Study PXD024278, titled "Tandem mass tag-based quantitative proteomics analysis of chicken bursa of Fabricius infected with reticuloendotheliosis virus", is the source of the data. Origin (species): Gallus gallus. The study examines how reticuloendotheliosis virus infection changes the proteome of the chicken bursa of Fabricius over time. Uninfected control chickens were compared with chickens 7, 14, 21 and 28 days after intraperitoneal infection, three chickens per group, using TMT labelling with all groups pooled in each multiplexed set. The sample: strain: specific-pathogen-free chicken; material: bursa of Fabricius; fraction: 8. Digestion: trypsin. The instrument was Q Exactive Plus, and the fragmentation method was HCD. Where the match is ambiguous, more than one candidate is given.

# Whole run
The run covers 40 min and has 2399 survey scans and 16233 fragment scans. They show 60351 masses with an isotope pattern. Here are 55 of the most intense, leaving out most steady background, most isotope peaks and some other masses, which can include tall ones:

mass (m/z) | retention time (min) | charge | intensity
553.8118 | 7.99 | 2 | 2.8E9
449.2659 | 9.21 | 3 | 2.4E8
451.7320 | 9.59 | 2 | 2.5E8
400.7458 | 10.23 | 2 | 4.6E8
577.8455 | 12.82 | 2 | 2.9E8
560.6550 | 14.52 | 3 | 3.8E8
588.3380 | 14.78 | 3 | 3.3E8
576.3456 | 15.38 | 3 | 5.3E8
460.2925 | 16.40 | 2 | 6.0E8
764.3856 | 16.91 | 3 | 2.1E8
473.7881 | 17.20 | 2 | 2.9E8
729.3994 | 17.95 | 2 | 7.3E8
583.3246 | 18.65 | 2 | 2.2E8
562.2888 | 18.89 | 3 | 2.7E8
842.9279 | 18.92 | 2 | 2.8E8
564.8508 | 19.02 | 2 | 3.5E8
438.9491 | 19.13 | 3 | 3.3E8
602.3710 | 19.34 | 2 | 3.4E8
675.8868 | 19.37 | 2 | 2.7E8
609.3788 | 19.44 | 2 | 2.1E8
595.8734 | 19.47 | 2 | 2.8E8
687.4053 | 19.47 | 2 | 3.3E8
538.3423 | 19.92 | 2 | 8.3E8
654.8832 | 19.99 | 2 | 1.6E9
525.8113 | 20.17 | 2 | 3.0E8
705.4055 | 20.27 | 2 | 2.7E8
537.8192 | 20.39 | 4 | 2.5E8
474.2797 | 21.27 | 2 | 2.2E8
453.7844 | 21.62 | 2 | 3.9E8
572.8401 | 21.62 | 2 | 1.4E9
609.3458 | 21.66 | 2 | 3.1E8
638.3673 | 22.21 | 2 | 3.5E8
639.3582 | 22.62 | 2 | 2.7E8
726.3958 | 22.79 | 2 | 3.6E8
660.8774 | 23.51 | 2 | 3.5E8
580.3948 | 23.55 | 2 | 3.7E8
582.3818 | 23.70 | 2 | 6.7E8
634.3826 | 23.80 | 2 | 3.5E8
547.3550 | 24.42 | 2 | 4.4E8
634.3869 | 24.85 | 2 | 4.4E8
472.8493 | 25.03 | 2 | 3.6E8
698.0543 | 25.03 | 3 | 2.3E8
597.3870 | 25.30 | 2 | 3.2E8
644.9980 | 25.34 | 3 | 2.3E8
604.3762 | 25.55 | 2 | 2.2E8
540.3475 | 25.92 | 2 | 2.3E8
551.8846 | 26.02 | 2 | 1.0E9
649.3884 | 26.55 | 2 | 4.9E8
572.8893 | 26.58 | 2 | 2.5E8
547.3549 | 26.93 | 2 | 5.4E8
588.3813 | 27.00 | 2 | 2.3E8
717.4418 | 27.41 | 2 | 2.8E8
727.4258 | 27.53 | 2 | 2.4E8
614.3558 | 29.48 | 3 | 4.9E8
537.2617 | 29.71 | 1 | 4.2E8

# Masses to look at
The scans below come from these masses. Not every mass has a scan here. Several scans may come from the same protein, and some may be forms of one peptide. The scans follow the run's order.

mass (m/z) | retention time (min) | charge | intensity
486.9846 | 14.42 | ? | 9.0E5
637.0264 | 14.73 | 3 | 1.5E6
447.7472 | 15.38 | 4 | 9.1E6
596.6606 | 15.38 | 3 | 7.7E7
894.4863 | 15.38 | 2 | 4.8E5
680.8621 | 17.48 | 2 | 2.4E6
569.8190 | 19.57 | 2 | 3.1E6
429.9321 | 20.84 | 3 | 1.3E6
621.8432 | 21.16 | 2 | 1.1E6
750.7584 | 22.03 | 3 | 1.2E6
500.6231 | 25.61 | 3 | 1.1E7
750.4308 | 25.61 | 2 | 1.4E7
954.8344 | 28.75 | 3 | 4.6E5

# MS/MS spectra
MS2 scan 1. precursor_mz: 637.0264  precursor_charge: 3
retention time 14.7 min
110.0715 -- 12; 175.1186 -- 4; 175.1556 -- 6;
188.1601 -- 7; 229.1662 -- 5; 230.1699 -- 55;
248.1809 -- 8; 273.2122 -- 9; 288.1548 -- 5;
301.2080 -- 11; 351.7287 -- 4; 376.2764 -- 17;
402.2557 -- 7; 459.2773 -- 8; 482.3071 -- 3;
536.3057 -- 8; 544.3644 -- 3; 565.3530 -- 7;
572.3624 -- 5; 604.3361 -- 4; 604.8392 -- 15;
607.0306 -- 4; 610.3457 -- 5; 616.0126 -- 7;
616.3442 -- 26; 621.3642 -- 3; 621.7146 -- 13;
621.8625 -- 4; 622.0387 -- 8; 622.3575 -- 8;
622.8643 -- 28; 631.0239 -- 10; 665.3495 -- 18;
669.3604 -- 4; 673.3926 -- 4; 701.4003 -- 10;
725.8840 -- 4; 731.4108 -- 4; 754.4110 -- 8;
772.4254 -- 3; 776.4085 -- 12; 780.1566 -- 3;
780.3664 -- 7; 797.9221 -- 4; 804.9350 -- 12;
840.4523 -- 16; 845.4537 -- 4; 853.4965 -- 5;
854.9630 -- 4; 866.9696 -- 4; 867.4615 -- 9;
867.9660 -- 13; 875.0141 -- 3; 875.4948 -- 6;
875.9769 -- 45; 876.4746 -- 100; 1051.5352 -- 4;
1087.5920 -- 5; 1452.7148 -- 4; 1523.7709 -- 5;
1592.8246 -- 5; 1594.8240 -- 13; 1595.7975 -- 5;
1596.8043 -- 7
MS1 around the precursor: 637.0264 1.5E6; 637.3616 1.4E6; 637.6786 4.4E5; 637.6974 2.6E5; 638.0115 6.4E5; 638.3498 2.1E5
Peak labels: 230.1699 is tag ion, 273.2122 is a(1), 301.2080 is b(1), 376.2764 is y(1), 402.2557 is b(2), 459.2773 is b(3), 536.3057 is y(2), 544.3644 is a(4), 565.3530 is b(7)(2+), 572.3624 is b(4), 604.8392 is y(6)(2+), 622.8643 is b(8)(2+), 631.0239 is precursor-H2O(3+), 665.3495 is y(3), 669.3604 is y(7)(2+), 701.4003 is b(5), 754.4110 is y(9)(2+), 780.3664 is y(4), 804.9350 is y(10)(2+)
Candidate: [+229.1629]-ATGLEAK[+229.1629]DEC[+57.0215]K[+229.1629], probability 99%

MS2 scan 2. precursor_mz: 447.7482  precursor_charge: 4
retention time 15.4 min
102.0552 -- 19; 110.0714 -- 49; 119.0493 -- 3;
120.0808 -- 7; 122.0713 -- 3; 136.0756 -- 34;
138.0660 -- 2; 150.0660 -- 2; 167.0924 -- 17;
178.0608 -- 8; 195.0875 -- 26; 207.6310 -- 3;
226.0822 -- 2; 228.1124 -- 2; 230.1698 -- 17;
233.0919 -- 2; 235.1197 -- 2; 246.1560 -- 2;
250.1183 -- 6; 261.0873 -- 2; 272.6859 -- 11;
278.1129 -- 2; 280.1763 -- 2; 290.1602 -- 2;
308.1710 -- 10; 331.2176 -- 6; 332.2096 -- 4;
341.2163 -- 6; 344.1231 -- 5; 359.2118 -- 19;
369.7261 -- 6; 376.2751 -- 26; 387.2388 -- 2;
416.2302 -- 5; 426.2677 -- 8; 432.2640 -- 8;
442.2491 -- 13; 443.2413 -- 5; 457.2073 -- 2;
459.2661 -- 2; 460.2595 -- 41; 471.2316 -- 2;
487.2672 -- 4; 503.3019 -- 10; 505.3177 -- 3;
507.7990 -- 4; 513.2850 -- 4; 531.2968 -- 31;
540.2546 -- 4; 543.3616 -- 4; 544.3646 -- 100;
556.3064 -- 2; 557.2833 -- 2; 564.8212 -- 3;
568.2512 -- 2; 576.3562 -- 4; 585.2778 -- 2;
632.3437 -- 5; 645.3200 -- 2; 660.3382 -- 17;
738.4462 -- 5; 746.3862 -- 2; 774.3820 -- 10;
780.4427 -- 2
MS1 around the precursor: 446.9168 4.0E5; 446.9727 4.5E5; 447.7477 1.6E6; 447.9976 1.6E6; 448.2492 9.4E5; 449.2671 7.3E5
Peak labels: 102.0552 is imm E, 110.0714 is imm H, 136.0756 is imm Y, 167.0924 is internal GH-CO, 195.0875 is internal GH, 230.1698 is tag ion, 235.1197 is internal HP, 250.1183 is internal NY-CO, 272.6859 is y(3)(2+), 278.1129 is internal NY, 308.1710 is internal LGH, 331.2176 is a(1), 341.2163 is y(4)(2+), 359.2118 is b(1), 369.7261 is y(5)(2+), 376.2751 is y(1), 426.2677 is y(6)(2+), 432.2640 is a(2), 442.2491 is b(2)-H2O, 443.2413 is precursor-H2O(4+), 460.2595 is b(2), 471.2316 is internal YLGH, 503.3019 is a(3), 507.7990 is y(7)(2+), 513.2850 is b(3)-H2O, 531.2968 is b(3), 544.3646 is y(3), 556.3064 is y(8)-NH3(2+), 564.8212 is y(8)(2+), 632.3437 is a(4), 660.3382 is b(4), 738.4462 is y(5), 746.3862 is a(5), 774.3820 is b(5)
Candidate: [+229.1629]-ETAENYLGHPAK[+229.1629], probability 99%

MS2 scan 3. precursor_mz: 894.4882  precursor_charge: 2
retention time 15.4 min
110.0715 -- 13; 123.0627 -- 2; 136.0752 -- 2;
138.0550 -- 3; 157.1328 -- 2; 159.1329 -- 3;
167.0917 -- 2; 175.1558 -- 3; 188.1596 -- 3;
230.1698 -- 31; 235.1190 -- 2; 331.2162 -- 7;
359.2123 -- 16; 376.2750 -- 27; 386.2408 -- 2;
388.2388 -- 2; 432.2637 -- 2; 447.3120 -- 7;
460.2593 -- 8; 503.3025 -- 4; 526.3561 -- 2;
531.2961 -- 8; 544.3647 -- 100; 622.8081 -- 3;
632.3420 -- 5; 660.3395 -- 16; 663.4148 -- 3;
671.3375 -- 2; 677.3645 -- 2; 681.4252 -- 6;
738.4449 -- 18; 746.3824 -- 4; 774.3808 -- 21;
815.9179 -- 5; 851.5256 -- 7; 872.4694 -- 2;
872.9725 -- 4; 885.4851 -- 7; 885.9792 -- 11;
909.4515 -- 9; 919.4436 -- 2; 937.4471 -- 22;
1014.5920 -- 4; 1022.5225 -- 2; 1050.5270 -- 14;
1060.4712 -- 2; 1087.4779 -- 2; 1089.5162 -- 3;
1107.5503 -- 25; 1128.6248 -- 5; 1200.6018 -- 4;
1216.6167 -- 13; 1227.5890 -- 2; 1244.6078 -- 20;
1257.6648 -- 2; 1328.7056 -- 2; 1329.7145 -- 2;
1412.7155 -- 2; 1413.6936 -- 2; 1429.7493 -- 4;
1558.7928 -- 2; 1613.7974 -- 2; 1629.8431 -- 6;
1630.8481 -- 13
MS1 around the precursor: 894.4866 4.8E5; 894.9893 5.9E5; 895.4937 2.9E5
The same neutral mass as scan 2, at another charge and at about the same time. The peaks in common include scan 2's b(1), b(2), b(3), b(4), b(5), y(1), y(3) and y(5).
Peak labels: 110.0715 is imm H, 136.0752 is imm Y, 230.1698 is tag ion, 235.1190 is internal HP, 331.2162 is a(1), 359.2123 is b(1), 376.2750 is y(1), 432.2637 is a(2), 447.3120 is y(2), 460.2593 is b(2), 503.3025 is a(3), 526.3561 is y(3)-H2O, 531.2961 is b(3), 544.3647 is y(3), 622.8081 is b(9)(2+), 632.3420 is a(4), 660.3395 is b(4), 663.4148 is y(4)-H2O, 671.3375 is b(10)(2+), 681.4252 is y(4), 738.4449 is y(5), 746.3824 is a(5), 774.3808 is b(5), 851.5256 is y(6), 885.4851 is precursor-H2O(2+), 885.9792 is precursor-NH3(2+), 909.4515 is a(6), 937.4471 is b(6), 1014.5920 is y(7), 1050.5270 is b(7), 1107.5503 is b(8), 1128.6248 is y(8), 1216.6167 is a(9), 1227.5890 is b(9)-NH3, 1244.6078 is b(9), 1328.7056 is y(10), 1329.7145 is y(10) isotope, 1429.7493 is y(11)
Candidate: [+229.1629]-ETAENYLGHPAK[+229.1629], probability 99%

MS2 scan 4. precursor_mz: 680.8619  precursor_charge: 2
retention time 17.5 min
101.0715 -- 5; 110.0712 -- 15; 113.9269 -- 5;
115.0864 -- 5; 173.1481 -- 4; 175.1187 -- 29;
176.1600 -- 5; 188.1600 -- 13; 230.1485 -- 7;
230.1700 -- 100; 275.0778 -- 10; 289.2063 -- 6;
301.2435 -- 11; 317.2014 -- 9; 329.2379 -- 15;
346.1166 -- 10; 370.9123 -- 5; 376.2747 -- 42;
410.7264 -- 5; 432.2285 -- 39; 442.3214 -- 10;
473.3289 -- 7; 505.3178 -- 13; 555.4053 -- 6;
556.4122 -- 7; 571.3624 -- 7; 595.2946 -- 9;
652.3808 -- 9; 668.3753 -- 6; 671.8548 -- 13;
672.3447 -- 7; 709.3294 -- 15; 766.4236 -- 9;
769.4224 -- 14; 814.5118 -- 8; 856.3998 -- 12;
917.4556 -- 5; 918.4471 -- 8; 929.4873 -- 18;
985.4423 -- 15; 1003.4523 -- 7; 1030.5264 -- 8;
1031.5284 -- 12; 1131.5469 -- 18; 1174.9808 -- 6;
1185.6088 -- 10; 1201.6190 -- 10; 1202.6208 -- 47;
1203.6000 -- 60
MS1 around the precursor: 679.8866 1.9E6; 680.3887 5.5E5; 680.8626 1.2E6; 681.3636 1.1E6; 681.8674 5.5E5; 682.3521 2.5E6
Peak labels: 230.1700 is tag ion, 376.2747 is y(1), 505.3178 is y(2), 668.3753 is y(3), 671.8548 is precursor-H2O(2+), 672.3447 is precursor-NH3(2+), 769.4224 is y(4), 856.3998 is b(5), 985.4423 is b(6)
Candidate: [+229.1629]-TNM[+15.9949]TYEK[+229.1629], probability 98%

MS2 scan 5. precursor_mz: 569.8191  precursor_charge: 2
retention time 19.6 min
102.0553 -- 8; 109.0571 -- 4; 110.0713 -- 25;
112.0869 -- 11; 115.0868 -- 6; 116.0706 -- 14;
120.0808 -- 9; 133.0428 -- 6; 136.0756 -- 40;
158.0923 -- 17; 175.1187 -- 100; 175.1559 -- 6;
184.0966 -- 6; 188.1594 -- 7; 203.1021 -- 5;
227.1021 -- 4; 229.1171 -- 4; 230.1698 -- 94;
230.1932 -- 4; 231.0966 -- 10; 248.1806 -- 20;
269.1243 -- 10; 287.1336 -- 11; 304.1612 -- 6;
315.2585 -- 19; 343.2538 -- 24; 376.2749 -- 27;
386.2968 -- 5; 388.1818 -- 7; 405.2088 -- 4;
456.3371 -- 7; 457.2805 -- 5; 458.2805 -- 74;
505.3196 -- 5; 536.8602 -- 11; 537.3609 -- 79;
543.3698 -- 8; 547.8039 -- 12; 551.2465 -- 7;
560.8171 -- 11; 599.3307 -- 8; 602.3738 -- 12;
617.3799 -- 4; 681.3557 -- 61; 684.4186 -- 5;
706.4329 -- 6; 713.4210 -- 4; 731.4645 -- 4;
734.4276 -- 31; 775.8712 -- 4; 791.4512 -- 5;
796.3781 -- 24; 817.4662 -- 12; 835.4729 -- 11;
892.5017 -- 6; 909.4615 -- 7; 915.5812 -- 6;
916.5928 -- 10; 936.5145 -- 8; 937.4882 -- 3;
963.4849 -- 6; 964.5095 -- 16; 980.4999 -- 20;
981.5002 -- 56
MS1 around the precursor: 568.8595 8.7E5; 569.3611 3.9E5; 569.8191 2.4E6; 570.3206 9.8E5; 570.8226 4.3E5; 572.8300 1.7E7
Peak labels: 102.0553 is imm E, 112.0869 is imm R-NH3, 136.0756 is imm Y, 158.0923 is y(1)-NH3, 175.1187 is y(1), 203.1021 is internal TE-CO, 229.1171 is internal DI, 230.1698 is tag ion, 231.0966 is internal TE, 287.1336 is y(2)-NH3, 304.1612 is y(2), 315.2585 is a(1), 343.2538 is b(1), 388.1818 is y(3)-NH3, 405.2088 is y(3), 458.2805 is b(2), 543.3698 is a(3), 551.2465 is y(4)-NH3, 560.8171 is precursor-H2O(2+), 681.3557 is y(5), 706.4329 is a(4), 734.4276 is b(4), 796.3781 is y(6), 817.4662 is b(5)-H2O, 835.4729 is b(5), 964.5095 is b(6)
Candidate: [+229.1629]-IDIYTER, probability 95%

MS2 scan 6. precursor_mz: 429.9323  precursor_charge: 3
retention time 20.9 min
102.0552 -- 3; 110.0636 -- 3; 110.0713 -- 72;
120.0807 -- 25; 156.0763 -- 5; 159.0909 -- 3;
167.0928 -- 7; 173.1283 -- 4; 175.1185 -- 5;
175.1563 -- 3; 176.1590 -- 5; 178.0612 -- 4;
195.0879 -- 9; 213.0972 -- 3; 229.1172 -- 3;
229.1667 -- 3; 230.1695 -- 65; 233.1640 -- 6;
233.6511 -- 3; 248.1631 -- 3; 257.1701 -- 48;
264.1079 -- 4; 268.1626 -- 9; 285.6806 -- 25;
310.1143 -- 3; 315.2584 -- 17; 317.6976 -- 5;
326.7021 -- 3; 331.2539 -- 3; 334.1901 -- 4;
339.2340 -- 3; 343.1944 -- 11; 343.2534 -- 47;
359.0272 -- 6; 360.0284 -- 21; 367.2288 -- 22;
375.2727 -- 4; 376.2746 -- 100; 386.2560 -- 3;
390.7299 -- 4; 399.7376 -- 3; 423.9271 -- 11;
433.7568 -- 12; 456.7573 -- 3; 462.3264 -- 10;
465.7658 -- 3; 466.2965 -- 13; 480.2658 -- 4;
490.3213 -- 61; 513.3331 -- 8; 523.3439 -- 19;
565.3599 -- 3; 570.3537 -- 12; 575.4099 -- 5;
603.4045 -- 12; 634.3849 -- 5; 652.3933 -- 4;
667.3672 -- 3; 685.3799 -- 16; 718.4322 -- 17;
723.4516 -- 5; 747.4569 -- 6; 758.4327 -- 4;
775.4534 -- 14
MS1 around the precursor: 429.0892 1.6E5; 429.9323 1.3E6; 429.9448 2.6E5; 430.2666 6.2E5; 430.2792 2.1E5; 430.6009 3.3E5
Peak labels: 110.0713 is imm H, 120.0807 is imm F, 167.0928 is internal GH-CO, 195.0879 is internal GH, 229.1172 is internal IN[+0.9840], 230.1695 is tag ion, 257.1701 is y(2)(2+), 285.6806 is y(3)(2+), 310.1143 is internal N[+0.9840]GH, 315.2584 is a(1), 343.1944 is y(4)(2+), 343.2534 is b(1), 376.2746 is y(1), 399.7376 is y(5)(2+), 423.9271 is precursor-H2O(3+), 456.7573 is b(6)(2+), 462.3264 is a(2), 490.3213 is b(2), 513.3331 is y(2), 570.3537 is y(3), 575.4099 is a(3), 603.4045 is b(3), 667.3672 is y(4)-H2O, 685.3799 is y(4), 718.4322 is b(4), 747.4569 is a(5), 758.4327 is b(5)-NH3, 775.4534 is b(5)
Candidate: [+229.1629]-IFIN[+0.9840]GHK[+229.1629], probability 99%

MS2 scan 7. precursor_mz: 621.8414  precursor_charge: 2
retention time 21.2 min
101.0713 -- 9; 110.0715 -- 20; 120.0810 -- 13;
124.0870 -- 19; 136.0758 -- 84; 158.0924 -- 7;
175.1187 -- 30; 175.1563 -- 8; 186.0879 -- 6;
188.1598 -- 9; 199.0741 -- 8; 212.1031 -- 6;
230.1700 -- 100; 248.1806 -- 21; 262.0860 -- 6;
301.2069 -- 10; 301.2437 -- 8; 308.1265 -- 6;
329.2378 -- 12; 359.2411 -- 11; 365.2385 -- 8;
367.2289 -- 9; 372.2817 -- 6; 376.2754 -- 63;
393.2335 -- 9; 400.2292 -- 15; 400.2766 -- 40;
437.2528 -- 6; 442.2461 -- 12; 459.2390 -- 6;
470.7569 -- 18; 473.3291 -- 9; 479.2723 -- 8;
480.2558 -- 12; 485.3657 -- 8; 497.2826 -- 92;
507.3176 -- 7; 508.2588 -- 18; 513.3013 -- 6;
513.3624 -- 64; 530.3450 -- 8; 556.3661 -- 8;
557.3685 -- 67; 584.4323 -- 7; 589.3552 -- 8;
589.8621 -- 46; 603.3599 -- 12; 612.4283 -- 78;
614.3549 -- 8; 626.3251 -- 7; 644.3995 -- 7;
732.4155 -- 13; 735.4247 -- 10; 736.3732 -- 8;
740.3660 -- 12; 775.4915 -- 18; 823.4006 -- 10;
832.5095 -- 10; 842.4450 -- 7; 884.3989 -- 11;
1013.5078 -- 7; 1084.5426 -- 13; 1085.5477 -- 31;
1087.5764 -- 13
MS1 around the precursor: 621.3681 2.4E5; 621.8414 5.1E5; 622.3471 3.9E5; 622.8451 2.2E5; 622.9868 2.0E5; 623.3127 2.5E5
Peak labels: -
Candidate: none found

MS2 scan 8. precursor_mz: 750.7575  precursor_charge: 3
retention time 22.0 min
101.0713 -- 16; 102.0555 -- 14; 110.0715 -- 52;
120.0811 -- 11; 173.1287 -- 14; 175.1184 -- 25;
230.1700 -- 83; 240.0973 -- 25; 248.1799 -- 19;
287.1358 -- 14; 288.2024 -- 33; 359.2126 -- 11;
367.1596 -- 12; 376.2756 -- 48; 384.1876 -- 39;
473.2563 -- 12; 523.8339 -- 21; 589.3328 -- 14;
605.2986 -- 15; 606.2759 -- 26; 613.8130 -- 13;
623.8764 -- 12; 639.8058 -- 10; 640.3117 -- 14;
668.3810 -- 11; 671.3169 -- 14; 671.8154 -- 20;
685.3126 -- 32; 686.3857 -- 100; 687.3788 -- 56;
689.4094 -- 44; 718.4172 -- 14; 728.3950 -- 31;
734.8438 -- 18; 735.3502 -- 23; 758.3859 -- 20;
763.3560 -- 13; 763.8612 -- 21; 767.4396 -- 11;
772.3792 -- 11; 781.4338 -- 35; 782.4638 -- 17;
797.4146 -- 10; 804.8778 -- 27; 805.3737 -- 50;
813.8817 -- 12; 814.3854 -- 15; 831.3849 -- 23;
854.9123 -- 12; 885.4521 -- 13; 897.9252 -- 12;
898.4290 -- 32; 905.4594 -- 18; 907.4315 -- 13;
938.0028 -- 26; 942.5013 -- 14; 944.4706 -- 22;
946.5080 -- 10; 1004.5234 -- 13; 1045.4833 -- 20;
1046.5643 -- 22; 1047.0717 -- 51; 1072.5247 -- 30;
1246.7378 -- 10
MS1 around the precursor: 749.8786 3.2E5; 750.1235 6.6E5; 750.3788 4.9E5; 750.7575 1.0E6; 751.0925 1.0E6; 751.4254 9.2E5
Peak labels: 102.0555 is imm E, 120.0811 is imm F, 230.1700 is tag ion, 359.2126 is b(1), 376.2756 is y(1), 473.2563 is b(2), 523.8339 is y(5)(2+), 623.8764 is y(7)(2+), 689.4094 is y(4), 758.3859 is b(5), 781.4338 is b(10)(2+), 782.4638 is y(10)(2+), 905.4594 is b(6), 938.0028 is b(13)(2+), 1004.5234 is b(7), 1246.7378 is y(7)
Candidate: [+229.1629]-ENVDAFVAEK[+229.1629]PTDK[+229.1629], probability 99%
Probable second peptide in the scan: [+229.1629]-SC[+57.0215]EPGALQHC[+57.0215]VGTVSIEQQPTAELR (4+), giving 175.1184 is y(1), 288.2024 is y(2), 589.3328 is y(5), 606.2759 is b(3), 686.3857 is y(6), 831.3849 is b(6), 942.5013 is y(8), 944.4706 is b(7), 1072.5247 is b(8)

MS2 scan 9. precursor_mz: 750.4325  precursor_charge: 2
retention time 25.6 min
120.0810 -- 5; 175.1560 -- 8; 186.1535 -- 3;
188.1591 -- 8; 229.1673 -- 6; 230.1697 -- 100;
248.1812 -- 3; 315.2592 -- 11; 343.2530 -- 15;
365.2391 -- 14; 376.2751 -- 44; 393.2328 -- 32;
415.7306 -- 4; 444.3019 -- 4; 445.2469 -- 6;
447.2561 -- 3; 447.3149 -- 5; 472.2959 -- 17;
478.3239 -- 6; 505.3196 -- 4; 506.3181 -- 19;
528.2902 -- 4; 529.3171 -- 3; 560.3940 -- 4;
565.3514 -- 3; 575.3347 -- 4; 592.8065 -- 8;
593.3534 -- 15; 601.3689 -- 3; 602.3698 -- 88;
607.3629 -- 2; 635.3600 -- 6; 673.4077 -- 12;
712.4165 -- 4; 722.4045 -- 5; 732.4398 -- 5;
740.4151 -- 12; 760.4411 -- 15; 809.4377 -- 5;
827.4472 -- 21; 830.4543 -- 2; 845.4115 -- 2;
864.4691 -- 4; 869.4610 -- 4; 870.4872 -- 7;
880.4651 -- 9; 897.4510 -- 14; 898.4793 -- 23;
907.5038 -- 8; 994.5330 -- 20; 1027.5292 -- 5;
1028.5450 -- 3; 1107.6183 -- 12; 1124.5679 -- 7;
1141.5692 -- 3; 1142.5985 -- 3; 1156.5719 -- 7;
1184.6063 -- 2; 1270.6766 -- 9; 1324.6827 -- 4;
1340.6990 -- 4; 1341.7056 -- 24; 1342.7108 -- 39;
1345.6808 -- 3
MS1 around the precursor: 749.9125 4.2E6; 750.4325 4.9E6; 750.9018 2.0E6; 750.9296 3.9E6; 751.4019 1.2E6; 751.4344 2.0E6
Peak labels: 120.0810 is imm F, 230.1697 is tag ion, 365.2391 is a(1), 376.2751 is y(1), 393.2328 is b(1), 445.2469 is y(6)-H2O(2+), 478.3239 is a(2), 505.3196 is y(2), 506.3181 is b(2), 565.3514 is a(3), 575.3347 is b(3)-H2O, 593.3534 is b(3), 602.3698 is y(3), 673.4077 is y(4), 712.4165 is a(4), 722.4045 is b(4)-H2O, 740.4151 is b(4), 760.4411 is y(5), 809.4377 is b(5)-H2O, 827.4472 is b(5), 870.4872 is a(6), 880.4651 is b(6)-H2O, 898.4793 is b(6), 907.5038 is y(6), 994.5330 is y(7), 1107.6183 is y(8), 1124.5679 is b(8)
Candidate: [+229.1629]-YLSFSAPEK[+229.1629], probability 99%

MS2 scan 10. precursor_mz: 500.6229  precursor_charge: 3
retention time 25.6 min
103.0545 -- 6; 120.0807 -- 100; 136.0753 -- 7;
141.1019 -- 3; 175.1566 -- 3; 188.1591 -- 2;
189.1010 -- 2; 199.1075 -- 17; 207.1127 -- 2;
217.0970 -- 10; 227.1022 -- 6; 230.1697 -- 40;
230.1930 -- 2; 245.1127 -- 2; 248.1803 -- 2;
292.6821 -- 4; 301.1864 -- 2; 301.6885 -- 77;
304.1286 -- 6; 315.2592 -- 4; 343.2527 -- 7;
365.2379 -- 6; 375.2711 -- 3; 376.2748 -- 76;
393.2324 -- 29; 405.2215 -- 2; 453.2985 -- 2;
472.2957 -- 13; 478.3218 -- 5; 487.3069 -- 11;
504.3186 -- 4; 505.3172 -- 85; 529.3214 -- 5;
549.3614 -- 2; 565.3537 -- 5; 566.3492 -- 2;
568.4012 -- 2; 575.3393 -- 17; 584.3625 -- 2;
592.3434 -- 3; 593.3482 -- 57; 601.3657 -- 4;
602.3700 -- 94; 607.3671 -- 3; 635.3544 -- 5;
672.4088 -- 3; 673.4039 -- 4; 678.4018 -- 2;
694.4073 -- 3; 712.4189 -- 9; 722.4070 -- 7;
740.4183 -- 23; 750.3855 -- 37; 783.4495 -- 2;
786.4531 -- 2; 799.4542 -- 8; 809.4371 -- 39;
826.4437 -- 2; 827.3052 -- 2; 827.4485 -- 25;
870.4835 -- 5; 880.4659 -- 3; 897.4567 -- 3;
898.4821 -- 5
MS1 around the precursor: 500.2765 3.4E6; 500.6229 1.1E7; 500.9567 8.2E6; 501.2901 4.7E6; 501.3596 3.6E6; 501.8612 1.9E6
The same neutral mass as scan 9, in a different charge state and at about the same time. Recurring here: scan 9's b(3), b(4), b(5), b(6), y(1), y(2), y(3) and y(4).
Peak labels: 120.0807 is imm F, 136.0753 is imm Y, 199.1075 is internal PE-CO, 227.1022 is internal PE, 230.1697 is tag ion, 292.6821 is y(3)-H2O(2+), 301.6885 is y(3)(2+), 365.2379 is a(1), 376.2748 is y(1), 393.2324 is b(1), 478.3218 is a(2), 487.3069 is y(2)-H2O, 505.3172 is y(2), 565.3537 is a(3), 575.3393 is b(3)-H2O, 584.3625 is y(3)-H2O, 593.3482 is b(3), 602.3700 is y(3), 673.4039 is y(4), 712.4189 is a(4), 722.4070 is b(4)-H2O, 740.4183 is b(4), 799.4542 is a(5), 809.4371 is b(5)-H2O, 827.4485 is b(5), 898.4821 is b(6)
Candidate: [+229.1629]-YLSFSAPEK[+229.1629], probability 99%

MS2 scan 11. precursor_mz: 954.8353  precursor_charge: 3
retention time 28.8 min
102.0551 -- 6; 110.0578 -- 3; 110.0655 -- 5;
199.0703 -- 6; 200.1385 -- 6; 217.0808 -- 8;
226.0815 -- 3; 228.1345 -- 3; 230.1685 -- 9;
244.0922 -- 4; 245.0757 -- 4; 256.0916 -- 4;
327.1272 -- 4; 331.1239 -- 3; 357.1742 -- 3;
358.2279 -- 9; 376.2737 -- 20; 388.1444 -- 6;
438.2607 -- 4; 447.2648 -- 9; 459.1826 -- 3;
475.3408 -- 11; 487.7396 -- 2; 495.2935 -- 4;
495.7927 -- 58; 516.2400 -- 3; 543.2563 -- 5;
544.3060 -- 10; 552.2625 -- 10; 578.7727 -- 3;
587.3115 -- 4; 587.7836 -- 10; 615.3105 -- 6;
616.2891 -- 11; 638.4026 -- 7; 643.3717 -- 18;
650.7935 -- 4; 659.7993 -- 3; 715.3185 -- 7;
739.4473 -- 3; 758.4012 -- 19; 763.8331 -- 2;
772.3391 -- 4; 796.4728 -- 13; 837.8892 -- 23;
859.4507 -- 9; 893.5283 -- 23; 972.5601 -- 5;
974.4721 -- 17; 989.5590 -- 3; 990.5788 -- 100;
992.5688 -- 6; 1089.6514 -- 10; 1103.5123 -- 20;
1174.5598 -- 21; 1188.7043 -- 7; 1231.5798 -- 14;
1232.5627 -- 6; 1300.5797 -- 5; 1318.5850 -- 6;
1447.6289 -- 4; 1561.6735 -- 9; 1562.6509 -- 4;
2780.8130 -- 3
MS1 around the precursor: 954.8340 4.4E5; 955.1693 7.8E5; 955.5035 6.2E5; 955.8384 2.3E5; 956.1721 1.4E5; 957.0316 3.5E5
Peak labels: 102.0551 is imm E, 199.0703 is internal DT-H2O, 200.1385 is internal NI-CO, 217.0808 is internal DT, 226.0815 is internal EN-H2O, 228.1345 is internal NI, 230.1685 is tag ion, 244.0922 is internal EN, 245.0757 is internal DE, 331.1239 is internal SEN, 357.1742 is internal ENI, 358.2279 is b(1), 376.2737 is y(1), 388.1444 is internal GSEN, 438.2607 is y(6)-H2O(2+), 447.2648 is y(6)(2+), 475.3408 is y(2), 495.7927 is y(7)(2+), 516.2400 is internal PPGTY, 544.3060 is b(2), 615.3105 is internal PPGTYV, 638.4026 is y(3), 643.3717 is b(3), 739.4473 is y(4), 758.4012 is b(4), 796.4728 is y(5), 859.4507 is b(5), 893.5283 is y(6), 972.5601 is y(7)-H2O, 974.4721 is b(6), 990.5788 is y(7), 1089.6514 is y(8), 1103.5123 is b(7), 1174.5598 is b(8), 1188.7043 is y(9), 1231.5798 is b(9), 1300.5797 is b(10)-H2O, 1318.5850 is b(10), 1447.6289 is b(11), 1561.6735 is b(12)
Candidate: [+229.1629]-QWVDTDEAGSENIVVPPGTYVK[+229.1629], probability 99%

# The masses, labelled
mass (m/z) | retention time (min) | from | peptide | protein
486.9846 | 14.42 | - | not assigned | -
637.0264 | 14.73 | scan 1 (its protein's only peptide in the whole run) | [+229.1629]-ATGLEAK[+229.1629]DEC[+57.0215]K[+229.1629] | GFRA1 (rests on one peptide)
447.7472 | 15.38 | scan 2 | [+229.1629]-ETAENYLGHPAK[+229.1629] | HSPA9
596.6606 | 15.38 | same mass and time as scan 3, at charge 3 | [+229.1629]-ETAENYLGHPAK[+229.1629] | HSPA9
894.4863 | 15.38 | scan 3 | [+229.1629]-ETAENYLGHPAK[+229.1629] | HSPA9
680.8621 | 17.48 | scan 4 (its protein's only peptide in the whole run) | [+229.1629]-TNM[+15.9949]TYEK[+229.1629] | ETV6 (rests on one peptide)
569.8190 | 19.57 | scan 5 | [+229.1629]-IDIYTER | MORC1
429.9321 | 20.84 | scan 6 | [+229.1629]-IFIN[+0.9840]GHK[+229.1629] | MORC1
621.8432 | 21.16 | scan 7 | not assigned | -
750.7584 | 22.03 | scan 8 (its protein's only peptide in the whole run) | [+229.1629]-ENVDAFVAEK[+229.1629]PTDK[+229.1629] | BICRA (rests on one peptide)
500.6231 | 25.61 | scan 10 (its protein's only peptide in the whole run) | [+229.1629]-YLSFSAPEK[+229.1629] | PAK2 (rests on one peptide)
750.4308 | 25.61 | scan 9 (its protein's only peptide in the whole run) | [+229.1629]-YLSFSAPEK[+229.1629] | PAK2 (rests on one peptide)
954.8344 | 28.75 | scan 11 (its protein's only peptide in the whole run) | [+229.1629]-QWVDTDEAGSENIVVPPGTYVK[+229.1629] | RPA2 (rests on one peptide)

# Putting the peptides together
- Scans 5 and 6: 2 peptides of MORC family CW-type zinc finger 1 (MORC1, A0A8V0ZMR2). These scans cover residues 62-68 and 269-275 of its 1039 residues.